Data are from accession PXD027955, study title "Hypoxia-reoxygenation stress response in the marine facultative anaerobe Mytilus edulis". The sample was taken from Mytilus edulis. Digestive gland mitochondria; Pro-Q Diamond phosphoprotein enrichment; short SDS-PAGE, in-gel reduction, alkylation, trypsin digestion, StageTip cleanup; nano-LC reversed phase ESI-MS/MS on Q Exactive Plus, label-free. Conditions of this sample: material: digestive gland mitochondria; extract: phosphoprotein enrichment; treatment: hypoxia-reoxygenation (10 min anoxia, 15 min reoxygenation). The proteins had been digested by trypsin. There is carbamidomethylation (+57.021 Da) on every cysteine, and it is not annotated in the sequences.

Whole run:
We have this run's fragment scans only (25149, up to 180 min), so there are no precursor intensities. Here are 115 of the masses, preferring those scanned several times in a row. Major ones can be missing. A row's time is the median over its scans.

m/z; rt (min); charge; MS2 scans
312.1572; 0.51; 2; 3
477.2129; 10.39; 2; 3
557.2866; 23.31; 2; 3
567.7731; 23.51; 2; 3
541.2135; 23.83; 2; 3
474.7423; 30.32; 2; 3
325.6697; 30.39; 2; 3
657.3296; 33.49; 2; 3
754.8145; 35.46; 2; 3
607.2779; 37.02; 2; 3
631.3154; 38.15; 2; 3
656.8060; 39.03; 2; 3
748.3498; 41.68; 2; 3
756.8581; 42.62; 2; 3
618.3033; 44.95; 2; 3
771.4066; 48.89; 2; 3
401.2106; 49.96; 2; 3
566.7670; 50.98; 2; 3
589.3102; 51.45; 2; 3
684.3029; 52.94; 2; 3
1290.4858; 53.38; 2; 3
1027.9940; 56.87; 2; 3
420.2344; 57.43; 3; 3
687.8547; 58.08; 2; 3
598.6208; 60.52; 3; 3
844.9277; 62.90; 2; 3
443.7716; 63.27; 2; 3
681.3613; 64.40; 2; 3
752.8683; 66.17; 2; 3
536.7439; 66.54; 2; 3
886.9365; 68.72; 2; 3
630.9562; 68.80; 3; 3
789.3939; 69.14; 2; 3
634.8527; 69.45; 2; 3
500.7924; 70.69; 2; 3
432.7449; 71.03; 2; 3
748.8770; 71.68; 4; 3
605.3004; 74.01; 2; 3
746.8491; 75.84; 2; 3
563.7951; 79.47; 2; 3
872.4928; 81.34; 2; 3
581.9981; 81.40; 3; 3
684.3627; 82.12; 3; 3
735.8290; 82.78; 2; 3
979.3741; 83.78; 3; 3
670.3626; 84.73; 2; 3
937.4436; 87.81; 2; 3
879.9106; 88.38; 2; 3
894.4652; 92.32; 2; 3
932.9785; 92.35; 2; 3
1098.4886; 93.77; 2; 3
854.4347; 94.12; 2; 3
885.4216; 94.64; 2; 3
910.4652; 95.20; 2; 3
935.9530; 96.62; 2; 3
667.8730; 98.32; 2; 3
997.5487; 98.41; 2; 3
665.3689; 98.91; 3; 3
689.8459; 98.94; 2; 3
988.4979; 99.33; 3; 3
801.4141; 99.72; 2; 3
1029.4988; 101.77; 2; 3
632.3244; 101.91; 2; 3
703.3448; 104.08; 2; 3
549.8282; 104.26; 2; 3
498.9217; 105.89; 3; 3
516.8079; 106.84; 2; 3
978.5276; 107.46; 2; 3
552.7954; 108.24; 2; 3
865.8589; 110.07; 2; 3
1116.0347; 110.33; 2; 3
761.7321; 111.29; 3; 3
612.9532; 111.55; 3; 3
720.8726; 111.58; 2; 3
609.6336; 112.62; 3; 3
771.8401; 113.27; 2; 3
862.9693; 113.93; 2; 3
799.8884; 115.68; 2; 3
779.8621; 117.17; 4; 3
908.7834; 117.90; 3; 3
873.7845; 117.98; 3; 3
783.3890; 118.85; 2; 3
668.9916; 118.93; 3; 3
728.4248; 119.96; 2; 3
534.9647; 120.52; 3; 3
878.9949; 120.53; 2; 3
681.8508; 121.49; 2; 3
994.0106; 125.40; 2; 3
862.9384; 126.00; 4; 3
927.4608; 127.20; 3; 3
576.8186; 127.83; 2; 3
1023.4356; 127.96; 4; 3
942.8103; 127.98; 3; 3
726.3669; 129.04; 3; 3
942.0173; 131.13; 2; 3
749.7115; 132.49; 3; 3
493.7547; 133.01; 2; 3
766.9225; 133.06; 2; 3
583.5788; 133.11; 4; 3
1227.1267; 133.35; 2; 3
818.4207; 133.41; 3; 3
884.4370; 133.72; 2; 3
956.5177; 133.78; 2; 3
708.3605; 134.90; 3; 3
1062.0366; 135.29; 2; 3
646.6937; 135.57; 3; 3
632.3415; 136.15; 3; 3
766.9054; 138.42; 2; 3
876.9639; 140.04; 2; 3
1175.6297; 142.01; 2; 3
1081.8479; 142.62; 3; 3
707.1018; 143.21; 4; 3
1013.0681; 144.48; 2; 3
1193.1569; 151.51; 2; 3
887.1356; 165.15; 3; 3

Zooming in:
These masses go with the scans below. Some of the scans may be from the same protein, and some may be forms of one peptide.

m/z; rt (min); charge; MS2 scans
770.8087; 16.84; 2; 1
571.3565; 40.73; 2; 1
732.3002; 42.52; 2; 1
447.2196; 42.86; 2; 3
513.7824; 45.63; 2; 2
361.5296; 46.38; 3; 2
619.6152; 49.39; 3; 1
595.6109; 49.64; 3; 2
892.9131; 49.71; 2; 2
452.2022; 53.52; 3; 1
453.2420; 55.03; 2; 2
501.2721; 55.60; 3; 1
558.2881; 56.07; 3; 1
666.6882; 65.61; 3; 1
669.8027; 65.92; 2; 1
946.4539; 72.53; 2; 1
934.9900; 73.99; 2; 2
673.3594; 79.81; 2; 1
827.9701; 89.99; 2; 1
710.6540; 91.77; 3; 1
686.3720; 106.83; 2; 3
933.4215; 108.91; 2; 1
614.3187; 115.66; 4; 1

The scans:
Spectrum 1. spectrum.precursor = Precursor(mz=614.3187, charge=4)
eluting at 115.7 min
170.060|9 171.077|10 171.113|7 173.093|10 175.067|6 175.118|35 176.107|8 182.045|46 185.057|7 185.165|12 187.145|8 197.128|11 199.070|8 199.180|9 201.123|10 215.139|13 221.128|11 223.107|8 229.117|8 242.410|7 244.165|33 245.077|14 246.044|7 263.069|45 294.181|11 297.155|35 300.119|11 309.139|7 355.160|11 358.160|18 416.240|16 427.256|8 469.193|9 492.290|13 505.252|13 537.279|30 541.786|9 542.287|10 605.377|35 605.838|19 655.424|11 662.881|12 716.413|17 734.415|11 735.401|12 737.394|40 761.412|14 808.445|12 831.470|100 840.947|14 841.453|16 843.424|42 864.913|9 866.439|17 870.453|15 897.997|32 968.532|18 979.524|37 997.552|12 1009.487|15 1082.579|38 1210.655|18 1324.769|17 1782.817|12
Peptide call: DM[Oxidation]TPAQIDEILKNHPEIVFAR selected as M+1
Estimated confidence: 0.98
From: Sodium/potassium-transporting ATPase subunit alpha (MEDL_12632, A0A8S3QQF6)
Fragment assignments: 831.470 y7, 263.069 b2, 1082.579 y9, 297.155 internal-PAQ, 175.118 y1, 605.377 y5, 605.838 y10^2+, 358.160 internal-IDE, 968.532 y8, 1210.655 y10, 716.413 y6-H2O, 416.240 y7^2+, 841.453 y14^2+ isotope, 840.947 y14^2+, 492.290 y4, 734.415 y6, 300.119 b3-CH4SO, 542.287 y9^2+ isotope, 541.786 y9^2+, 199.070 b2-CH4SO

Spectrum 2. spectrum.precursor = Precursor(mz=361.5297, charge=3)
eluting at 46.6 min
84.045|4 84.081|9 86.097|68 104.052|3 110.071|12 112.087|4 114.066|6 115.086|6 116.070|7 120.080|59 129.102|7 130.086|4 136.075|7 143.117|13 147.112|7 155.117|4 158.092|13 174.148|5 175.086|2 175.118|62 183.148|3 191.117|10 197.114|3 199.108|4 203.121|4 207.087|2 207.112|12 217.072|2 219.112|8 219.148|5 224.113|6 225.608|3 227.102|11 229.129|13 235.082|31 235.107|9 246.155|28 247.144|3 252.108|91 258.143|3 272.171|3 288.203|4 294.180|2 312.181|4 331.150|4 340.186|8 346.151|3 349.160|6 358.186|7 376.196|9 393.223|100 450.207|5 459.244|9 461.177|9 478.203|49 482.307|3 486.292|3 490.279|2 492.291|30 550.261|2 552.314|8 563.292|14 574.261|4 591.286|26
Peptide call: NHPEIVFAR
Estimated confidence: 0.99
From: Sodium/potassium-transporting ATPase subunit alpha (MEDL_12632, A0A8S3QQF6)
Fragment assignments: 393.223 y3, 252.108 b2, 86.097 imm(L/I), 175.118 y1, 120.080 imm(F), 478.203 b4, 235.082 b2-NH3, 492.291 y4, 246.155 y2, 591.286 b5, 563.292 a5, 158.092 y1-NH3, 229.129 y2-NH3, 110.071 imm(H), 227.102 internal-PE, 191.117 internal-FA-CO, 461.177 b4-NH3, 376.196 y3-NH3, 340.186 internal-PEI, 219.112 internal-FA, 349.160 b3, 224.113 a2, 450.207 a4, 219.148 internal-VF-CO, 112.087 imm(R-NH3), 199.108 internal-PE-CO, 84.045 imm(E-H2O), 331.150 b3-H2O, 574.261 b5-NH3, 197.114 y3^2+, 247.144 internal-VF, 175.086 b3^2+

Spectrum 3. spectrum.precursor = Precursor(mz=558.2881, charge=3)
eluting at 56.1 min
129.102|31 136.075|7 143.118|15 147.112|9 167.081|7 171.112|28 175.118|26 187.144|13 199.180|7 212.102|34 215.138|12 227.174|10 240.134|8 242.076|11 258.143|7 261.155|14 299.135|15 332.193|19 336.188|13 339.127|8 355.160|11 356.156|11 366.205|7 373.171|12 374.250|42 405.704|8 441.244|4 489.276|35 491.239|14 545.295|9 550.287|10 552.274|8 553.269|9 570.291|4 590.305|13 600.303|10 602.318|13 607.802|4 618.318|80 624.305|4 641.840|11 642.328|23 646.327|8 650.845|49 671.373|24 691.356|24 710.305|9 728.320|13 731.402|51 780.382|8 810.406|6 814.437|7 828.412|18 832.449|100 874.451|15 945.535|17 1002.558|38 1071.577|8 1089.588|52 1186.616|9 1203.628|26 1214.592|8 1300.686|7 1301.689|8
Peptide call: LGSDPNSGLTIEDAKR
Estimated confidence: 0.99
From: Sodium/potassium-transporting ATPase subunit alpha (MEDL_12632, A0A8S3QQF6)
Fragment assignments: 832.449 y7, 618.318 y5, 1089.588 y10, 731.402 y6, 650.845 y12^2+, 374.250 y3, 1002.558 y9, 489.276 y4, 212.102 internal-PN, 171.112 b2, 175.118 y1, 1203.628 y11, 642.328 y12-NH3^2+, 945.535 y8, 299.135 internal-PNS, 143.118 a2, 728.320 b8, 602.318 y11^2+, 187.144 internal-LT-CO, 373.171 b4, 215.138 internal-LT, 355.160 b4-H2O, 356.156 internal-PNSG, 641.840 y12-H2O^2+, 600.303 y5-H2O, 710.305 b8-H2O, 545.295 y10^2+, 1071.577 y10-H2O, 1301.689 y12 isotope, 240.134 b3-H2O, 780.382 y15^2+, 814.437 y7-H2O, 258.143 b3, 366.205 y6^2+, 1300.686 y12

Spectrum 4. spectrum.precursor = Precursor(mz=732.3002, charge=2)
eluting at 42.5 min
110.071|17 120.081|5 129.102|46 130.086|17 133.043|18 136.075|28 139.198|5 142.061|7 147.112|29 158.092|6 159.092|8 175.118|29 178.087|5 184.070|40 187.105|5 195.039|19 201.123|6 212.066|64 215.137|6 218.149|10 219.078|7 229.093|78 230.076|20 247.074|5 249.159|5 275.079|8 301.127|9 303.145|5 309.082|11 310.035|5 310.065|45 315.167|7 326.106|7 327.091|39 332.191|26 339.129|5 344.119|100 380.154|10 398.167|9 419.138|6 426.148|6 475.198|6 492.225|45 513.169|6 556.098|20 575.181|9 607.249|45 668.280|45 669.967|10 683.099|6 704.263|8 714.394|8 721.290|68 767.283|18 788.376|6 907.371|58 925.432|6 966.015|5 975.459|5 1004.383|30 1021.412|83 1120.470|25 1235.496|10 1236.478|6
Peptide call: NNDVNWNDCNAK
Estimated confidence: 0.99
From: KDM8 (MEDL_11189, A0A8S3QSZ6)
Fragment assignments: 344.119 b3, 1021.412 y8, 229.093 b2, 721.290 y6, 212.066 b2-NH3, 907.371 y7, 129.102 y1-H2O, 607.249 y5, 492.225 y4, 327.091 b3-NH3, 1004.383 y8-NH3, 147.112 y1, 332.191 y3, 1120.470 y9, 230.076 internal-ND, 133.043 imm(C(cam)), 130.086 y1-NH3, 1235.496 y10, 218.149 y2, 301.127 internal-NW, 275.079 internal-CN, 159.092 imm(W), 704.263 y6-NH3, 326.106 b3-H2O, 315.167 y3-NH3, 201.123 y2-NH3, 475.198 y4-NH3

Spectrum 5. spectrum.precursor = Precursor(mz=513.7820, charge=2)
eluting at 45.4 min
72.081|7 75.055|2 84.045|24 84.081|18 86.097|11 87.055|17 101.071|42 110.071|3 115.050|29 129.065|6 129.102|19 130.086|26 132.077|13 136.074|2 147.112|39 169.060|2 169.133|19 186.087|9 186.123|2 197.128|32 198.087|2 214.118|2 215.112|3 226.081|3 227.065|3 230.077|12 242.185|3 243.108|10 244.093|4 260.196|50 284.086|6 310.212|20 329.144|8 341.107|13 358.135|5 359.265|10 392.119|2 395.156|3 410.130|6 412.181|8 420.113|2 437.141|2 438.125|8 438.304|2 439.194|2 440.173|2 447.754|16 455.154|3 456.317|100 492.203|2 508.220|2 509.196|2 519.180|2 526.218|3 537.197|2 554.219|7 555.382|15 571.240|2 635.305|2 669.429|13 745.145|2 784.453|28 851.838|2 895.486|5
Peptide call: GGQDNVPVLK
Estimated confidence: 0.99
From: Sodium/potassium-transporting ATPase subunit alpha (MEDL_12632, A0A8S3QQF6)
Fragment assignments: 456.317 y4, 260.196 y2, 101.071 imm(Q), 147.112 y1, 197.128 internal-VP, 115.050 b2, 784.453 y7, 130.086 y1-NH3, 84.045 imm(Q-NH3), 310.212 internal-PVL, 169.133 internal-VP-CO, 129.102 y1-H2O, 84.081 imm(K-NH3), 87.055 a2, 447.754 y8-H2O^2+, 555.382 y5, 669.429 y6, 341.107 b4-NH3, 230.077 internal-DN, 86.097 imm(L/I), 359.265 y3, 243.108 b3, 186.087 internal-GQ, 329.144 internal-DNV, 554.219 b6-NH3, 72.081 imm(V), 358.135 b4, 895.486 y8-NH3, 244.093 internal-QD, 242.185 y2-H2O, 455.154 b5-NH3, 226.081 b3-NH3, 215.112 a3, 214.118 internal-NV, 438.304 y4-H2O, 571.240 b6, 186.123 internal-NV-CO

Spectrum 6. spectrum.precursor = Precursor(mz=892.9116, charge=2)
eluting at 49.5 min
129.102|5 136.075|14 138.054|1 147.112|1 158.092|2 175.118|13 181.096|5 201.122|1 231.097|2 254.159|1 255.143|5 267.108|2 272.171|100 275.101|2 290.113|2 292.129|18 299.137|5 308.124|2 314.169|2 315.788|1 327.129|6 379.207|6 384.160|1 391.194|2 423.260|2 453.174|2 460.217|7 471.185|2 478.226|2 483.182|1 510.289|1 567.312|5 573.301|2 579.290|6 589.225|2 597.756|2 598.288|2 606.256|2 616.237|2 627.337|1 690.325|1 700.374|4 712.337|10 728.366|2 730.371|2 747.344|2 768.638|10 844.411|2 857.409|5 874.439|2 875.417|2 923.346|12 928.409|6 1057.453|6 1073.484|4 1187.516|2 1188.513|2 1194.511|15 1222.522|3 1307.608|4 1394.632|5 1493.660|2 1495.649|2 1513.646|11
Peptide call: YQVSIHETDNPNDPR
Estimated confidence: 0.99
From: Sodium/potassium-transporting ATPase subunit alpha (MEDL_12632, A0A8S3QQF6)
Fragment assignments: 272.171 y2, 292.129 b2, 1194.511 y10, 136.075 imm(Y), 175.118 y1, 1513.646 b13, 712.337 y6, 460.217 b4-H2O, 928.409 y8, 1057.453 y9, 327.129 internal-DNP, 1394.632 y12, 255.143 y2-NH3, 857.409 b7, 1073.484 b9, 700.374 a6, 1307.608 y11, 158.092 y1-NH3, 275.101 b2-NH3, 391.194 b3, 1188.513 b10 isotope, 728.366 b6, 1493.660 y13, 747.344 y13^2+, 478.226 b4, 598.288 y5, 1495.649 b13-H2O, 597.756 y10^2+, 1187.516 b10, 573.301 b5-H2O, 267.108 internal-HE, 231.097 internal-ET, 201.122 internal-SI, 254.159 y2-H2O, 483.182 internal-HETD

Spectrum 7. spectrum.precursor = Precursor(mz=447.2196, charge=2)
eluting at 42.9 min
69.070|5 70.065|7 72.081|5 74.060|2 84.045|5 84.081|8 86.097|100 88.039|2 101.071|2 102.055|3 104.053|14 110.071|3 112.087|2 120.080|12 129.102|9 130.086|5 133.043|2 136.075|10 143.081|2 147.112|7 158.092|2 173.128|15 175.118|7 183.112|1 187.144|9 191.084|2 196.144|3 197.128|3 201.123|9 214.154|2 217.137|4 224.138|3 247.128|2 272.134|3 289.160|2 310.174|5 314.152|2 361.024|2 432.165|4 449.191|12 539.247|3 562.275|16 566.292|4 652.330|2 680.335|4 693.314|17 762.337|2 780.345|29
Peptide call: ISMLCNR
Estimated confidence: 0.99
From: Sodium/potassium-transporting ATPase subunit alpha (MEDL_12632, A0A8S3QQF6)
Fragment assignments: 86.097 imm(L/I), 780.345 y6, 693.314 y5, 562.275 y4, 173.128 a2, 104.053 imm(M), 449.191 y3, 201.123 b2, 175.118 y1, 432.165 y3-NH3, 272.134 y2-NH3, 158.092 y1-NH3, 133.043 imm(C(cam)), 314.152 b3-H2O, 289.160 y2, 112.087 imm(R-NH3), 762.337 y6-H2O, 183.112 b2-H2O

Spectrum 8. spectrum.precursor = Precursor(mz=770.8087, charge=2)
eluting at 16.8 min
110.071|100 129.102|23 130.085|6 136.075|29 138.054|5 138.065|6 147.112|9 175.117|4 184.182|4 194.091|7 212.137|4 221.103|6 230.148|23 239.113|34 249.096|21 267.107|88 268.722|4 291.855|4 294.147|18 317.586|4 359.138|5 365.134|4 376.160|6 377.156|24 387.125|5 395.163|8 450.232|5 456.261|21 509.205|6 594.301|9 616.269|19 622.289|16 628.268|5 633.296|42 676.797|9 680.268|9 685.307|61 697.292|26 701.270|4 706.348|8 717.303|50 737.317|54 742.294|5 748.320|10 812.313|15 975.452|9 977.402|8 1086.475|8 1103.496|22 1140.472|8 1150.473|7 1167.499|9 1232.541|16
Peptide call: not identified

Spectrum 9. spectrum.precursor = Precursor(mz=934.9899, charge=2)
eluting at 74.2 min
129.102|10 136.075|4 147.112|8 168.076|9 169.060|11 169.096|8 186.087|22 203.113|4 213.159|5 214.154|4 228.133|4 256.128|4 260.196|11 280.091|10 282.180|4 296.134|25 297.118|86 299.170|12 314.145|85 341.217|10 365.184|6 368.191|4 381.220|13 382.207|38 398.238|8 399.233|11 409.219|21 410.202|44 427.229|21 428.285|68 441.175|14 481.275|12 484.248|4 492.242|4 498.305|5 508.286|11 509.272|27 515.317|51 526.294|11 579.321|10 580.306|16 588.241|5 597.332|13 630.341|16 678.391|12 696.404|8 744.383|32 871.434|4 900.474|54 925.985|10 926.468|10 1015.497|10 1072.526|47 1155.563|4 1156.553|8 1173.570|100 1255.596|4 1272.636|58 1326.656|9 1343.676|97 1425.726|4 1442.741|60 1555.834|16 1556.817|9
Peptide call: QGQIVAVTGDGVNDSPALK
Estimated confidence: 0.99
From: Sodium/potassium-transporting ATPase subunit alpha (MEDL_12632, A0A8S3QQF6)
Fragment assignments: 1173.570 y12, 1343.676 y14, 297.118 b3-NH3, 314.145 b3, 428.285 y4, 1442.741 y15, 1272.636 y13, 900.474 y9, 515.317 y5, 1072.526 y11, 410.202 b4-NH3, 744.383 y7, 509.272 b5-NH3, 296.134 b3-H2O, 186.087 b2, 427.229 b4, 409.219 b4-H2O, 580.306 b6-NH3, 630.341 y6, 1555.834 y16, 597.332 b6, 678.391 b7-H2O, 299.170 internal-GQI, 526.294 b5, 399.233 a4, 508.286 b5-H2O, 260.196 y2, 169.060 b2-NH3, 341.217 internal-QIV, 579.321 b6-H2O, 925.985 precursor-H2O^2+, 129.102 y1-H2O, 1015.497 y10, 926.468 precursor-NH3^2+, 1326.656 y14-NH3, 168.076 b2-H2O, 398.238 internal-GQIV, 147.112 y1, 169.096 internal-PA, 696.404 b7, 1156.553 y12-NH3, 213.159 internal-IV, 498.305 a5, 1155.563 y12-H2O, 282.180 internal-PAL, 256.128 internal-SPA, 1425.726 y15-NH3

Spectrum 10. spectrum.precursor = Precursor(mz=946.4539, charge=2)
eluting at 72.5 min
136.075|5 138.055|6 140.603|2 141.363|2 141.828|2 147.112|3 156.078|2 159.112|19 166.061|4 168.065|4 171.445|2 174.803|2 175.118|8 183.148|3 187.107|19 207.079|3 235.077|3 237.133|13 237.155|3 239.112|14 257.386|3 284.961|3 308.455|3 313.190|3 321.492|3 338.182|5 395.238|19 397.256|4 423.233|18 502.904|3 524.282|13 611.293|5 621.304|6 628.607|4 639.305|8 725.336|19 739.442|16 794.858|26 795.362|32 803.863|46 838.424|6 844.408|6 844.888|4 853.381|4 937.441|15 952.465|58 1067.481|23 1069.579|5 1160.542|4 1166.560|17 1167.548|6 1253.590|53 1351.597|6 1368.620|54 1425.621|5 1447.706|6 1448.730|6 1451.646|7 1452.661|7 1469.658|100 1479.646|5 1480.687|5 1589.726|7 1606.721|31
Peptide call: SVVHTDSVDNINCLYR
Estimated confidence: 0.99
From: KDM8 (MEDL_11189, A0A8S3QSZ6)
Fragment assignments: 1469.658 y12, 952.465 y7, 1368.620 y11, 1253.590 y10, 803.863 y13^2+, 795.362 y13-H2O^2+ isotope, 1606.721 y13, 794.858 y13-H2O^2+, 1067.481 y8, 395.238 a4, 159.112 a2, 725.336 y5, 187.107 b2, 423.233 b4, 1166.560 y9, 937.441 precursor-H2O^2+, 239.112 internal-HT, 237.133 internal-VH, 524.282 b5, 175.118 y1, 639.305 b6, 1452.661 y12-H2O isotope, 1451.646 y12-H2O, 1167.548 b11, 621.304 b6-H2O, 838.424 y6, 1351.597 y11-NH3, 338.182 y2, 611.293 y4, 136.075 imm(Y), 844.888 y14-NH3^2+

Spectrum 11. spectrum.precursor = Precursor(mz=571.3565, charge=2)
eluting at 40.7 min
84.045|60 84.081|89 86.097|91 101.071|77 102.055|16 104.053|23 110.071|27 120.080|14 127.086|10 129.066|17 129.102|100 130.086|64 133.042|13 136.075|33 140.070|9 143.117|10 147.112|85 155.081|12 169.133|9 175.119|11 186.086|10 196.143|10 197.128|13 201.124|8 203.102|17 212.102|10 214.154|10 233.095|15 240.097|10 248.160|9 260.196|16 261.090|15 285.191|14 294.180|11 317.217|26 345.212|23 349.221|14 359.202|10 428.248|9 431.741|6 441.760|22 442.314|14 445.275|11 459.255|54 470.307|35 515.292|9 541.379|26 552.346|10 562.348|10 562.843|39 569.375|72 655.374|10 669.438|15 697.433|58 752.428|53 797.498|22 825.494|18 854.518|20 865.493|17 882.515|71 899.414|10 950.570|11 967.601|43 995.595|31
Peptide call: RLSIVQQGLK
Estimated confidence: 0.99
From: Sodium/potassium-transporting ATPase subunit alpha (MEDL_12632, A0A8S3QQF6)
Fragment assignments: 129.102 y1-H2O, 86.097 imm(L/I), 84.081 imm(K-NH3), 147.112 y1, 101.071 imm(Q), 569.375 b5, 882.515 b8, 130.086 y1-NH3, 84.045 imm(Q-NH3), 697.433 b6, 967.601 a9, 562.843 precursor-NH3^2+, 470.307 b4, 995.595 b9, 317.217 y3, 541.379 a5, 441.760 b8^2+, 797.498 a7, 854.518 a8, 825.494 b7, 865.493 b8-NH3, 260.196 y2, 669.438 a6, 442.314 a4, 349.221 b6^2+, 285.191 b5^2+, 445.275 y4, 562.348 precursor-H2O^2+, 655.374 y6-NH3, 186.086 internal-QG, 552.346 b5-NH3, 428.248 y4-NH3, 201.124 internal-LS

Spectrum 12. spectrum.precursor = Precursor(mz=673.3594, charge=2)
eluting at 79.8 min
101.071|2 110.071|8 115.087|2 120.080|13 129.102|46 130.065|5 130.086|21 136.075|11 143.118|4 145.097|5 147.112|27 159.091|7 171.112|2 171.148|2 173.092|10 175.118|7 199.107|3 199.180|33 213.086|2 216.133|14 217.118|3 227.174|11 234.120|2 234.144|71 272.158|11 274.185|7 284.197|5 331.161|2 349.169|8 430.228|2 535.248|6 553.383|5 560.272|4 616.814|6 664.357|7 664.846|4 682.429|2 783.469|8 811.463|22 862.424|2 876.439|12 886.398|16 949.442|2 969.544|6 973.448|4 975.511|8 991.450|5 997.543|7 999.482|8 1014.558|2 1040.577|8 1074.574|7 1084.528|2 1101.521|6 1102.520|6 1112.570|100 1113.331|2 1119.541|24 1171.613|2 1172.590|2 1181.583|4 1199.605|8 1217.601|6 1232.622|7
Peptide call: LLGLREEWDSK
Estimated confidence: 0.99
From: Sodium/potassium-transporting ATPase subunit alpha (MEDL_12632, A0A8S3QQF6)
Fragment assignments: 1112.570 b9, 234.144 y2, 129.102 y1-H2O, 199.180 a2, 147.112 y1, 1119.541 y9, 811.463 b7, 130.086 y1-NH3, 216.133 y2-H2O, 227.174 b2, 349.169 y3, 1199.605 b10, 783.469 a7, 664.357 precursor-H2O^2+, 1232.622 y10, 997.543 b8, 159.091 imm(W), 535.248 y4, 616.814 y10^2+, 1102.520 y9-NH3, 969.544 a8, 1101.521 y9-H2O, 284.197 b3, 553.383 b5, 560.272 y9^2+, 664.846 precursor-NH3^2+, 143.118 internal-LG-CO, 1181.583 b10-H2O, 217.118 y2-NH3, 171.112 internal-LG, 1171.613 a10, 949.442 y7, 682.429 b6, 331.161 y3-H2O

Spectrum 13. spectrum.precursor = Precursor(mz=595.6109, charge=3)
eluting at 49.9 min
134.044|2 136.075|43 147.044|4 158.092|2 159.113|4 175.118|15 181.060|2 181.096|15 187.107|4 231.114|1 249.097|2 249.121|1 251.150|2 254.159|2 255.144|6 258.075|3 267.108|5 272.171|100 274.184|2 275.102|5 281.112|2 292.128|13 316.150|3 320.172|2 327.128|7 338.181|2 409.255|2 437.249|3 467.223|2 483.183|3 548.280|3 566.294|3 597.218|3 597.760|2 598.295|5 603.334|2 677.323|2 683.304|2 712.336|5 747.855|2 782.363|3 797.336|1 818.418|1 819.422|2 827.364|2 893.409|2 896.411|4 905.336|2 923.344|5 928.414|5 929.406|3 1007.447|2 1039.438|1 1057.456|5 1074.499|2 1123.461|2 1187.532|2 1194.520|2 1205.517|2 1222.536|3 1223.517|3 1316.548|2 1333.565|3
Same neutral mass as scan 6, at another charge and at about the same time. The peaks in common include scan 6's y1, y2, y5, y6, y8, y9, y10 and y10^2+.
Peptide call: YQVSIHETDNPNDPR
Estimated confidence: 0.99
From: Sodium/potassium-transporting ATPase subunit alpha (MEDL_12632, A0A8S3QQF6)
Fragment assignments: 272.171 y2, 136.075 imm(Y), 175.118 y1, 292.128 b2, 327.128 internal-DNP, 255.144 y2-NH3, 1057.456 y9, 712.336 y6, 598.295 y5, 928.414 y8, 267.108 internal-HE, 275.102 b2-NH3, 159.113 internal-VS-CO, 187.107 internal-VS, 437.249 internal-VSIH, 483.183 internal-HETD, 254.159 y2-H2O, 1194.520 y10, 827.364 y7, 1187.532 b10, 597.760 y10^2+, 338.181 internal-SIH, 467.223 internal-SIHE, 251.150 internal-IH, 320.172 internal-SIH-H2O, 249.097 internal-HE-H2O, 158.092 y1-NH3, 1039.438 y9-H2O, 797.336 b14-NH3^2+

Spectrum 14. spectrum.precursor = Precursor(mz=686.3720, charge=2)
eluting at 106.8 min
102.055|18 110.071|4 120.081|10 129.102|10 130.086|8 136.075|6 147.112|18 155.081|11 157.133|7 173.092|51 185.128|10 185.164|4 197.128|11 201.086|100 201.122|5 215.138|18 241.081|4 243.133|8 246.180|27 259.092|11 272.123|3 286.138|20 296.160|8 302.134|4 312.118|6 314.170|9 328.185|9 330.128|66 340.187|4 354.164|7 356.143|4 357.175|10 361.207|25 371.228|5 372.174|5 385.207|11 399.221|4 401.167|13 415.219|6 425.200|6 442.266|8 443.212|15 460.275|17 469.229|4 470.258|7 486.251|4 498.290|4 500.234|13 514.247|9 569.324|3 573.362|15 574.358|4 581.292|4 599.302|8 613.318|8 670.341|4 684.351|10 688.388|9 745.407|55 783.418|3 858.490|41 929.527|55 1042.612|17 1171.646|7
Peptide call: AEEIALGDIVDVK
Estimated confidence: 0.99
From: Sodium/potassium-transporting ATPase subunit alpha (MEDL_12632, A0A8S3QQF6)
Fragment assignments: 201.086 b2, 330.128 b3, 929.527 y9, 745.407 y7, 173.092 a2, 858.490 y8, 246.180 y2, 361.207 y3, 286.138 internal-LGD, 102.055 imm(E), 215.138 internal-EI-CO, 147.112 y1, 460.275 y4, 1042.612 y10, 443.212 b4, 573.362 y5, 385.207 internal-GDIV, 259.092 internal-EE, 357.175 internal-ALGD, 185.128 internal-IA, 129.102 y1-H2O, 684.351 b7, 514.247 b5, 314.170 internal-EIA, 688.388 y6, 328.185 internal-DIV, 130.086 y1-NH3, 442.266 y4-H2O, 243.133 internal-EI, 296.160 internal-EIA-H2O, 1171.646 y11, 354.164 internal-EEI-H2O, 157.133 internal-IA-CO, 312.118 b3-H2O, 415.219 a4, 425.200 b4-H2O, 372.174 internal-EEI, 486.251 a5, 399.221 internal-LGDI, 241.081 internal-EE-H2O, 302.134 a3

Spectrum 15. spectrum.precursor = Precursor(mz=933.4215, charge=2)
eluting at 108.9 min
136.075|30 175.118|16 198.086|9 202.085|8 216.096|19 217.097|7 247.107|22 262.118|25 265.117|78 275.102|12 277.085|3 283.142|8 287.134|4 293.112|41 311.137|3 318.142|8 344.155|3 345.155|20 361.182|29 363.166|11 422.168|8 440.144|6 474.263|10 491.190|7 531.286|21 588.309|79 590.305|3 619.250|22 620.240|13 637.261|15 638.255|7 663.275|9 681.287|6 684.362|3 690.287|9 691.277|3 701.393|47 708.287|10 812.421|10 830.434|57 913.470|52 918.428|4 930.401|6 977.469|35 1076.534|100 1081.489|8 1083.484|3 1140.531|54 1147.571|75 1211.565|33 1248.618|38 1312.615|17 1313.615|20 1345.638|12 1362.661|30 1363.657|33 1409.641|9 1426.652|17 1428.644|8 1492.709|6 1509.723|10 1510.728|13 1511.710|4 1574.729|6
Peptide call: EYFNTAYM[Oxidation]ELGGLGER
Estimated confidence: 0.99
From: Sodium/potassium-transporting ATPase subunit alpha (MEDL_12632, A0A8S3QQF6)
Fragment assignments: 1076.534 y10-CH4SO, 588.309 y6, 265.117 a2, 1147.571 y11-CH4SO, 830.434 y8, 1140.531 y10, 913.470 y9-CH4SO, 701.393 y7, 293.112 b2, 1248.618 y12-CH4SO, 977.469 y9, 1363.657 y13-CH4SO isotope, 1211.565 y11, 1362.661 y13-CH4SO, 136.075 imm(Y), 361.182 y3, 262.118 internal-FN, 531.286 y5, 1313.615 y12 isotope, 345.155 internal-FNT-H2O, 216.096 internal-NT, 1312.615 y12, 1426.652 y13, 175.118 y1, 637.261 b5-H2O, 1510.728 y14-CH4SO isotope, 275.102 b2-H2O, 363.166 internal-FNT, 812.421 y8-H2O, 1509.723 y14-CH4SO, 474.263 y4, 198.086 internal-NT-H2O, 1409.641 y13-NH3, 283.142 internal-YF-CO, 422.168 b3-H2O, 440.144 internal-YM[Oxidation]E, 287.134 y2-NH3, 311.137 internal-YF, 684.362 y7-NH3, 277.085 internal-M[Oxidation]E, 344.155 y3-NH3

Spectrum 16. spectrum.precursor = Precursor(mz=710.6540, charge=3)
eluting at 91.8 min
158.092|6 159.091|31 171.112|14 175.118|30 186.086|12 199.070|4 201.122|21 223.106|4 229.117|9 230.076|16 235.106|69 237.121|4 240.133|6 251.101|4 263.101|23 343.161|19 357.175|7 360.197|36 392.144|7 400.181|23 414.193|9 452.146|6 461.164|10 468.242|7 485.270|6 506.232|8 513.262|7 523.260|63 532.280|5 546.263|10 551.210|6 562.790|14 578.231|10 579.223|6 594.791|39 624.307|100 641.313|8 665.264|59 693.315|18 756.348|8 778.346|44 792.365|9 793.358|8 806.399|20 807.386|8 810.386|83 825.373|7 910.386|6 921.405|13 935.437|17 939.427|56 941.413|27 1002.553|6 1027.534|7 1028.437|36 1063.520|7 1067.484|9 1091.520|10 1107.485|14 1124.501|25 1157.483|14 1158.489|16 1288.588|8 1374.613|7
Peptide call: AVNDLQDSYGQEWTYGQR
Estimated confidence: 0.99
From: Sodium/potassium-transporting ATPase subunit alpha (MEDL_12632, A0A8S3QQF6)
Fragment assignments: 624.307 y5, 810.386 y6, 523.260 y4, 939.427 y7, 360.197 y3, 159.091 imm(W), 175.118 y1, 1124.501 y9, 400.181 b4, 201.122 internal-DL-CO, 343.161 internal-NDL, 230.076 internal-ND, 171.112 b2, 1107.485 y9-NH3, 186.086 internal-GQ, 1067.484 y8, 229.117 internal-DL, 506.232 y4-NH3, 756.348 b7, 793.358 y6-NH3, 513.262 b5, 357.175 internal-DLQ, 825.373 b8-H2O, 1374.613 y11, 485.270 a5, 158.092 y1-NH3, 223.106 internal-SY-CO, 251.101 internal-SY

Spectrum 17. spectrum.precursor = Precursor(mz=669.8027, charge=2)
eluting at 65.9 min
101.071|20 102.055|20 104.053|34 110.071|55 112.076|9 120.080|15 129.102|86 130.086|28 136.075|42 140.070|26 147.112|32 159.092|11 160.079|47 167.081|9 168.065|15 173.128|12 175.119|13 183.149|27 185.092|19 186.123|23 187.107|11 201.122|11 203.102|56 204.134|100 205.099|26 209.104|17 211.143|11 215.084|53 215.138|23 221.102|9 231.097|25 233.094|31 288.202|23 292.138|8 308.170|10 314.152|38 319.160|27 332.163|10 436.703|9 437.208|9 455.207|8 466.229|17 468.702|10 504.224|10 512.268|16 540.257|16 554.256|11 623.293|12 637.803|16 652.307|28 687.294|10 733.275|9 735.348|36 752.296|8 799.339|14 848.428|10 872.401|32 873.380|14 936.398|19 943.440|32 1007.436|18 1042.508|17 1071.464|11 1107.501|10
Peptide call: MTVAHM[Oxidation]WFDGK
Estimated confidence: 0.99
From: Sodium/potassium-transporting ATPase subunit alpha (MEDL_12632, A0A8S3QQF6)
Fragment assignments: 204.134 y2, 129.102 y1-H2O, 110.071 imm(H), 215.084 b2-H2O, 314.152 b3-H2O, 735.348 y6-CH4SO, 104.053 imm(M), 147.112 y1, 872.401 y7-CH4SO, 943.440 y8-CH4SO, 233.094 b2, 130.086 y1-NH3, 652.307 y5, 319.160 y3, 205.099 a2, 186.123 y2-H2O, 936.398 y7, 1007.436 y8, 466.229 y4, 1042.508 y9-CH4SO, 209.104 internal-AH, 540.257 b5, 637.803 precursor-CH4SO^2+, 120.080 imm(F), 799.339 y6, 873.380 b7, 623.293 b6-CH4SO, 173.128 internal-TV-CO, 187.107 y2-NH3, 1071.464 b9-CH4SO, 159.092 imm(W), 201.122 internal-TV, 687.294 b6, 308.170 internal-VAH, 504.224 y8^2+, 468.702 y7^2+, 332.163 b3, 437.208 y7-CH4SO^2+ isotope, 436.703 y7-CH4SO^2+, 455.207 internal-VAHM[Oxidation]

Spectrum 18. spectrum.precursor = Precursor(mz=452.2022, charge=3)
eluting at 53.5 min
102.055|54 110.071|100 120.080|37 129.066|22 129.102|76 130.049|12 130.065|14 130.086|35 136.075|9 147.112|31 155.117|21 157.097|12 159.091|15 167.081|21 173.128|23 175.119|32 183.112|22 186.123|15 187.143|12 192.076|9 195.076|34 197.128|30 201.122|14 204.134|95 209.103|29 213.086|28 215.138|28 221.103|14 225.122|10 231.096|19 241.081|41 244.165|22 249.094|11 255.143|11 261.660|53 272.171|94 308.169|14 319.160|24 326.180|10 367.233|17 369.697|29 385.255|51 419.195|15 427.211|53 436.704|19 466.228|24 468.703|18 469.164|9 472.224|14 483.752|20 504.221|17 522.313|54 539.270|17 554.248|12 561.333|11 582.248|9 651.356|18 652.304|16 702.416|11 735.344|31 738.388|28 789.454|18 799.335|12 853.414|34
Compared with scan 17, the neutral mass is about 15.99 Da heavier. Shared peaks include that scan's y1, y2, y3, y4, y5, y6, y7^2+ and y8^2+.
Peptide call: M[Oxidation]TVAHM[Oxidation]WFDGK
Estimated confidence: 0.99
From: Sodium/potassium-transporting ATPase subunit alpha (MEDL_12632, A0A8S3QQF6)
Fragment assignments: 110.071 imm(H), 204.134 y2, 129.102 y1-H2O, 120.080 imm(F), 130.086 y1-NH3, 147.112 y1, 735.344 y6-CH4SO, 466.228 y4, 319.160 y3, 436.704 y7-CH4SO^2+, 468.703 y7^2+, 504.221 y8^2+, 652.304 y5, 159.091 imm(W), 186.123 y2-H2O, 419.195 b4, 472.224 y8-CH4SO^2+, 308.169 internal-VAH, 799.335 y6
Likely also present: EEELDSEHLPR (3+, m/z 451.88): 175.119 y1, 272.171 y2, 385.255 y3, 522.313 y4, 651.356 y5, 738.388 y6, 853.414 y7

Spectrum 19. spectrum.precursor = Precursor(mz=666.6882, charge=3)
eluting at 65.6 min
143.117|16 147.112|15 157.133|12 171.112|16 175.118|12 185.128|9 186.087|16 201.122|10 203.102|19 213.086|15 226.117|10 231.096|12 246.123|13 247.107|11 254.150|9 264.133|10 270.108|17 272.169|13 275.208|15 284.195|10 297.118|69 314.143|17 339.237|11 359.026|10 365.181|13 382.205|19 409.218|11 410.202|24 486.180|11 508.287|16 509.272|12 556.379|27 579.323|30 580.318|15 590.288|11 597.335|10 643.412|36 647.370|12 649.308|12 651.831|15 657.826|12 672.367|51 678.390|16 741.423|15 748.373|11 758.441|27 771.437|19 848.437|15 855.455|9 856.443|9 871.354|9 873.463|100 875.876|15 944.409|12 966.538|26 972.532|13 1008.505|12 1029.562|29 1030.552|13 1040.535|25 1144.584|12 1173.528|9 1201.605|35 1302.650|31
Against scan 9, the neutral mass is about 129.08 Da heavier. The peaks in common include that scan's b2, b3, b6 and y1. Shifted by that mass: that scan's y7 to 873.463 (y8 here), y9 to 1029.562 (y10 here), y10 to 1144.584 (y11 here), y11 to 1201.605 (y12 here), y12 to 1302.650 (y13 here).
Peptide call: QGQIVAVTGDGVN[Deamidated]DSPALKK
Estimated confidence: 0.99
From: Sodium/potassium-transporting ATPase subunit alpha (MEDL_12632, A0A8S3QQF6)
Fragment assignments: 873.463 y8, 297.118 b3-NH3, 643.412 y6, 1201.605 y12, 1302.650 y13, 579.323 b6-H2O, 1029.562 y10, 556.379 y5, 758.441 y7, 410.202 b4-NH3, 314.143 b3, 508.287 b5-H2O, 186.087 b2, 143.117 internal-VA-CO, 678.390 b7-H2O, 171.112 internal-VA, 147.112 y1, 741.423 y7-NH3, 275.208 y2, 651.831 y13^2+, 972.532 y9, 1008.505 b11-H2O, 1144.584 y11, 509.272 b5-NH3, 157.133 internal-AL-CO, 409.218 b4-H2O, 284.195 internal-IVA, 597.335 b6, 201.122 internal-VT, 855.455 y8-H2O, 185.128 internal-AL, 856.443 y8-NH3

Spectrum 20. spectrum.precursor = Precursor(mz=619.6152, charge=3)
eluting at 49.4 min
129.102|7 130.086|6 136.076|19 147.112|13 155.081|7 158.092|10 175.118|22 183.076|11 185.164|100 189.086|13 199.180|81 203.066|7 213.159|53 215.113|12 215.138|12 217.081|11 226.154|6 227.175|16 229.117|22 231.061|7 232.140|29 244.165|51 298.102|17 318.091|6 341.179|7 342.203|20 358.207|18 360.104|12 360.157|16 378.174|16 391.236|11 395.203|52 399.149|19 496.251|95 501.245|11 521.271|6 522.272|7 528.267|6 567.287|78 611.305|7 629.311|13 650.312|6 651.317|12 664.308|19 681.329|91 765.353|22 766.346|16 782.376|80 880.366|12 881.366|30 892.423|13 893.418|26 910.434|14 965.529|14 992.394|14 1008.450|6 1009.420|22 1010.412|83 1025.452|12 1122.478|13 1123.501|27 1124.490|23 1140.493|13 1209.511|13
Peptide call: IVEADTSDDQTNATYGR selected as M+1
Estimated confidence: 0.99
From: Sodium/potassium-transporting ATPase subunit alpha (MEDL_12632, A0A8S3QQF6)
Fragment assignments: 185.164 a2, 496.251 y4, 681.329 y6, 782.376 y7, 567.287 y5, 213.159 b2, 395.203 y3, 232.140 y2, 765.353 y7-NH3, 229.117 internal-VE, 175.118 y1, 342.203 b3, 664.308 y6-NH3, 136.076 imm(Y), 378.174 y3-NH3, 910.434 y8, 629.311 b6, 1140.493 y10, 892.423 y8-H2O, 1122.478 y10-H2O, 1209.511 y11-H2O, 189.086 internal-TS, 1025.452 y9, 215.113 y2-NH3, 217.081 internal-DT, 158.092 y1-NH3, 203.066 internal-SD, 231.061 internal-DD, 611.305 b6-H2O, 318.091 internal-SDD, 528.267 b5

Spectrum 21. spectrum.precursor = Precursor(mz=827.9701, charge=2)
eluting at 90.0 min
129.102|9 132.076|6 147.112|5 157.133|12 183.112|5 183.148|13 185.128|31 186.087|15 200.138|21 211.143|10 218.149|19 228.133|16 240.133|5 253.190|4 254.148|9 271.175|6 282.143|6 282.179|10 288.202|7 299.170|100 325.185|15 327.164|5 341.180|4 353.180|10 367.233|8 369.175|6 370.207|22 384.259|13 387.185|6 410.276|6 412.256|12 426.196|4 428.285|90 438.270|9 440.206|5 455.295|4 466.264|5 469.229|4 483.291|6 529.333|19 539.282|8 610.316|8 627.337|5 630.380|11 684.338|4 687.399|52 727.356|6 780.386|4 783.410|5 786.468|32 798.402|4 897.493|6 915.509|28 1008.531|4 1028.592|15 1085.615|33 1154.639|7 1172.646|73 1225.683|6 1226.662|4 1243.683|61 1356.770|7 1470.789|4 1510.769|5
Peptide call: IANLASGLEVGTTPIAK
Estimated confidence: 0.99
From: Sodium/potassium-transporting ATPase subunit alpha (MEDL_12632, A0A8S3QQF6)
Fragment assignments: 299.170 b3, 428.285 y4, 1172.646 y12, 1243.683 y13, 687.399 y7, 1085.615 y11, 786.468 y8, 185.128 b2, 915.509 y9, 370.207 internal-ANLA, 200.138 y2-H2O, 529.333 y5, 218.149 y2, 228.133 internal-NL, 1028.592 y10, 186.087 internal-AN, 183.148 internal-PI-CO, 384.259 a4, 412.256 b4, 157.133 a2, 630.380 y6, 211.143 internal-PI, 282.179 internal-PIA, 129.102 y1-H2O, 610.316 b7-NH3, 1356.770 y14, 1154.639 y12-H2O, 271.175 a3, 1225.683 y13-H2O, 387.185 internal-SGLE, 897.493 y9-H2O, 483.291 b5, 410.276 y4-H2O, 282.143 b3-NH3, 466.264 b5-NH3, 147.112 y1, 627.337 b7, 1226.662 y13-NH3, 1008.531 b11-NH3, 455.295 a5

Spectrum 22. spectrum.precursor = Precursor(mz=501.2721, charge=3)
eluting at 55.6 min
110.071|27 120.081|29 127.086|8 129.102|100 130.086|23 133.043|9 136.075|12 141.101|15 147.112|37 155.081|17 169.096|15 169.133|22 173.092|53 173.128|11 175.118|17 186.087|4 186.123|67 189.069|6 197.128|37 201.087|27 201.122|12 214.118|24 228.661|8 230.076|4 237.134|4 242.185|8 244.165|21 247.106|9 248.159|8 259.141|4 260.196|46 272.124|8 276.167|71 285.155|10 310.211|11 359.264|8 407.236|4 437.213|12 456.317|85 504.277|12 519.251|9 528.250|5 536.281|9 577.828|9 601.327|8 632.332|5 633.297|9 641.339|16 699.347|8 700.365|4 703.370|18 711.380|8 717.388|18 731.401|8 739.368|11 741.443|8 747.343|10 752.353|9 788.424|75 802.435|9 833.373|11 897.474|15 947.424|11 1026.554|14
Against scan 5, this peptide measures about 475.25 Da heavier. The peaks in common include that scan's y1, y2, y3 and y4. Shifted by that mass: scan 5's b4 to 833.373 (b8 here).
Peptide call: AEFKGGQDNVPVLK
Estimated confidence: 0.99
From: Sodium/potassium-transporting ATPase subunit alpha (MEDL_12632, A0A8S3QQF6)
Fragment assignments: 129.102 y1-H2O, 456.317 y4, 173.092 a2, 260.196 y2, 147.112 y1, 120.081 imm(F), 201.087 b2, 130.086 y1-NH3, 1026.554 y10, 310.211 internal-PVL, 947.424 b9, 833.373 b8, 577.828 y11^2+, 228.661 y4^2+, 359.264 y3, 242.185 y2-H2O

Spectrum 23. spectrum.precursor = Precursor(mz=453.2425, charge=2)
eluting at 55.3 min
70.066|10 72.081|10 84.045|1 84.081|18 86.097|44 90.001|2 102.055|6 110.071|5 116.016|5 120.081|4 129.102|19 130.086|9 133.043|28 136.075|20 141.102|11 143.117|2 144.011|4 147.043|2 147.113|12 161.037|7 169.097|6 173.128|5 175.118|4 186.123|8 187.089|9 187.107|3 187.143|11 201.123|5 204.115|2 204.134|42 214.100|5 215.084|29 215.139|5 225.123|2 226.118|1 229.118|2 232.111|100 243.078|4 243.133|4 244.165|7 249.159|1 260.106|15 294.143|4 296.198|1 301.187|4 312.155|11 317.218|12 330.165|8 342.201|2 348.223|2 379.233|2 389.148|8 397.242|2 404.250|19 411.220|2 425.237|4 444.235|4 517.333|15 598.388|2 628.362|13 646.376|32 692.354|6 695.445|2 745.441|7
Peptide call: CVELSIGK
Estimated confidence: 0.99
From: Sodium/potassium-transporting ATPase subunit alpha (MEDL_12632, A0A8S3QQF6)
Fragment assignments: 232.111 a2, 86.097 imm(L/I), 204.134 y2, 646.376 y6, 133.043 a1, 129.102 y1-H2O, 404.250 y4, 84.081 imm(K-NH3), 260.106 b2, 517.333 y5, 628.362 y6-H2O, 317.218 y3, 147.113 y1, 312.155 internal-ELS-H2O, 72.081 imm(V), 130.086 y1-NH3, 186.123 y2-H2O, 389.148 b3, 330.165 internal-ELS, 745.441 y7, 102.055 imm(E), 215.139 internal-EL-CO, 173.128 internal-LS-CO, 201.123 internal-LS, 243.133 internal-EL, 444.235 precursor-H2O^2+, 187.107 y2-NH3, 229.118 internal-VE, 225.123 internal-EL-H2O, 342.201 internal-VEL, 84.045 imm(E-H2O)

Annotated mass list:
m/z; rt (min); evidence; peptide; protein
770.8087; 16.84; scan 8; unassigned; -
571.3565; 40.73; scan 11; RLSIVQQGLK; Sodium/potassium-transporting ATPase subunit alpha (A0A8S3QQF6)
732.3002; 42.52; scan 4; NNDVNWNDCNAK; KDM8 (A0A8S3QSZ6)
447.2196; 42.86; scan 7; ISMLCNR; Sodium/potassium-transporting ATPase subunit alpha (A0A8S3QQF6)
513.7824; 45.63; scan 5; GGQDNVPVLK; Sodium/potassium-transporting ATPase subunit alpha (A0A8S3QQF6)
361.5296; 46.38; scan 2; NHPEIVFAR; Sodium/potassium-transporting ATPase subunit alpha (A0A8S3QQF6)
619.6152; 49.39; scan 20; IVEADTSDDQTNATYGR selected as M+1; Sodium/potassium-transporting ATPase subunit alpha (A0A8S3QQF6)
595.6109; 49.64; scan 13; YQVSIHETDNPNDPR; Sodium/potassium-transporting ATPase subunit alpha (A0A8S3QQF6)
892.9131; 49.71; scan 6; YQVSIHETDNPNDPR; Sodium/potassium-transporting ATPase subunit alpha (A0A8S3QQF6)
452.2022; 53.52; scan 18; M[Oxidation]TVAHM[Oxidation]WFDGK; Sodium/potassium-transporting ATPase subunit alpha (A0A8S3QQF6)
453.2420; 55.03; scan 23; CVELSIGK; Sodium/potassium-transporting ATPase subunit alpha (A0A8S3QQF6)
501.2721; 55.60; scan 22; AEFKGGQDNVPVLK; Sodium/potassium-transporting ATPase subunit alpha (A0A8S3QQF6)
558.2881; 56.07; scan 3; LGSDPNSGLTIEDAKR; Sodium/potassium-transporting ATPase subunit alpha (A0A8S3QQF6)
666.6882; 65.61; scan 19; QGQIVAVTGDGVN[Deamidated]DSPALKK; Sodium/potassium-transporting ATPase subunit alpha (A0A8S3QQF6)
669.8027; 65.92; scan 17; MTVAHM[Oxidation]WFDGK; Sodium/potassium-transporting ATPase subunit alpha (A0A8S3QQF6)
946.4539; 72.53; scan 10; SVVHTDSVDNINCLYR; KDM8 (A0A8S3QSZ6)
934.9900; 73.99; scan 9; QGQIVAVTGDGVNDSPALK; Sodium/potassium-transporting ATPase subunit alpha (A0A8S3QQF6)
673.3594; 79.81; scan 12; LLGLREEWDSK; Sodium/potassium-transporting ATPase subunit alpha (A0A8S3QQF6)
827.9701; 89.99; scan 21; IANLASGLEVGTTPIAK; Sodium/potassium-transporting ATPase subunit alpha (A0A8S3QQF6)
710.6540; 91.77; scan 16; AVNDLQDSYGQEWTYGQR; Sodium/potassium-transporting ATPase subunit alpha (A0A8S3QQF6)
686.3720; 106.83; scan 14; AEEIALGDIVDVK; Sodium/potassium-transporting ATPase subunit alpha (A0A8S3QQF6)
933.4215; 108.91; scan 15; EYFNTAYM[Oxidation]ELGGLGER; Sodium/potassium-transporting ATPase subunit alpha (A0A8S3QQF6)
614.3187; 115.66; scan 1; DM[Oxidation]TPAQIDEILKNHPEIVFAR selected as M+1; Sodium/potassium-transporting ATPase subunit alpha (A0A8S3QQF6)

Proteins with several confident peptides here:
- Scans 1, 2, 3, 5, 6, 7, 9, 11, 12, 13, 14, 15, 16, 17, 18, 19, 20, 21, 22 and 23: 18 peptides of Sodium/potassium-transporting ATPase subunit alpha (MEDL_12632, A0A8S3QQF6). These scans cover residues 65-80, 192-204, 280-296, 396-423, 434-454, 469-476, 498-512, 546-561, 682-702, 718-737, 893-921 and 951-960 of its 1033 residues.
- Scans 4 and 10: 2 peptides of KDM8 (MEDL_11189, A0A8S3QSZ6). These scans cover residues 390-405 and 491-502 of its 629 residues.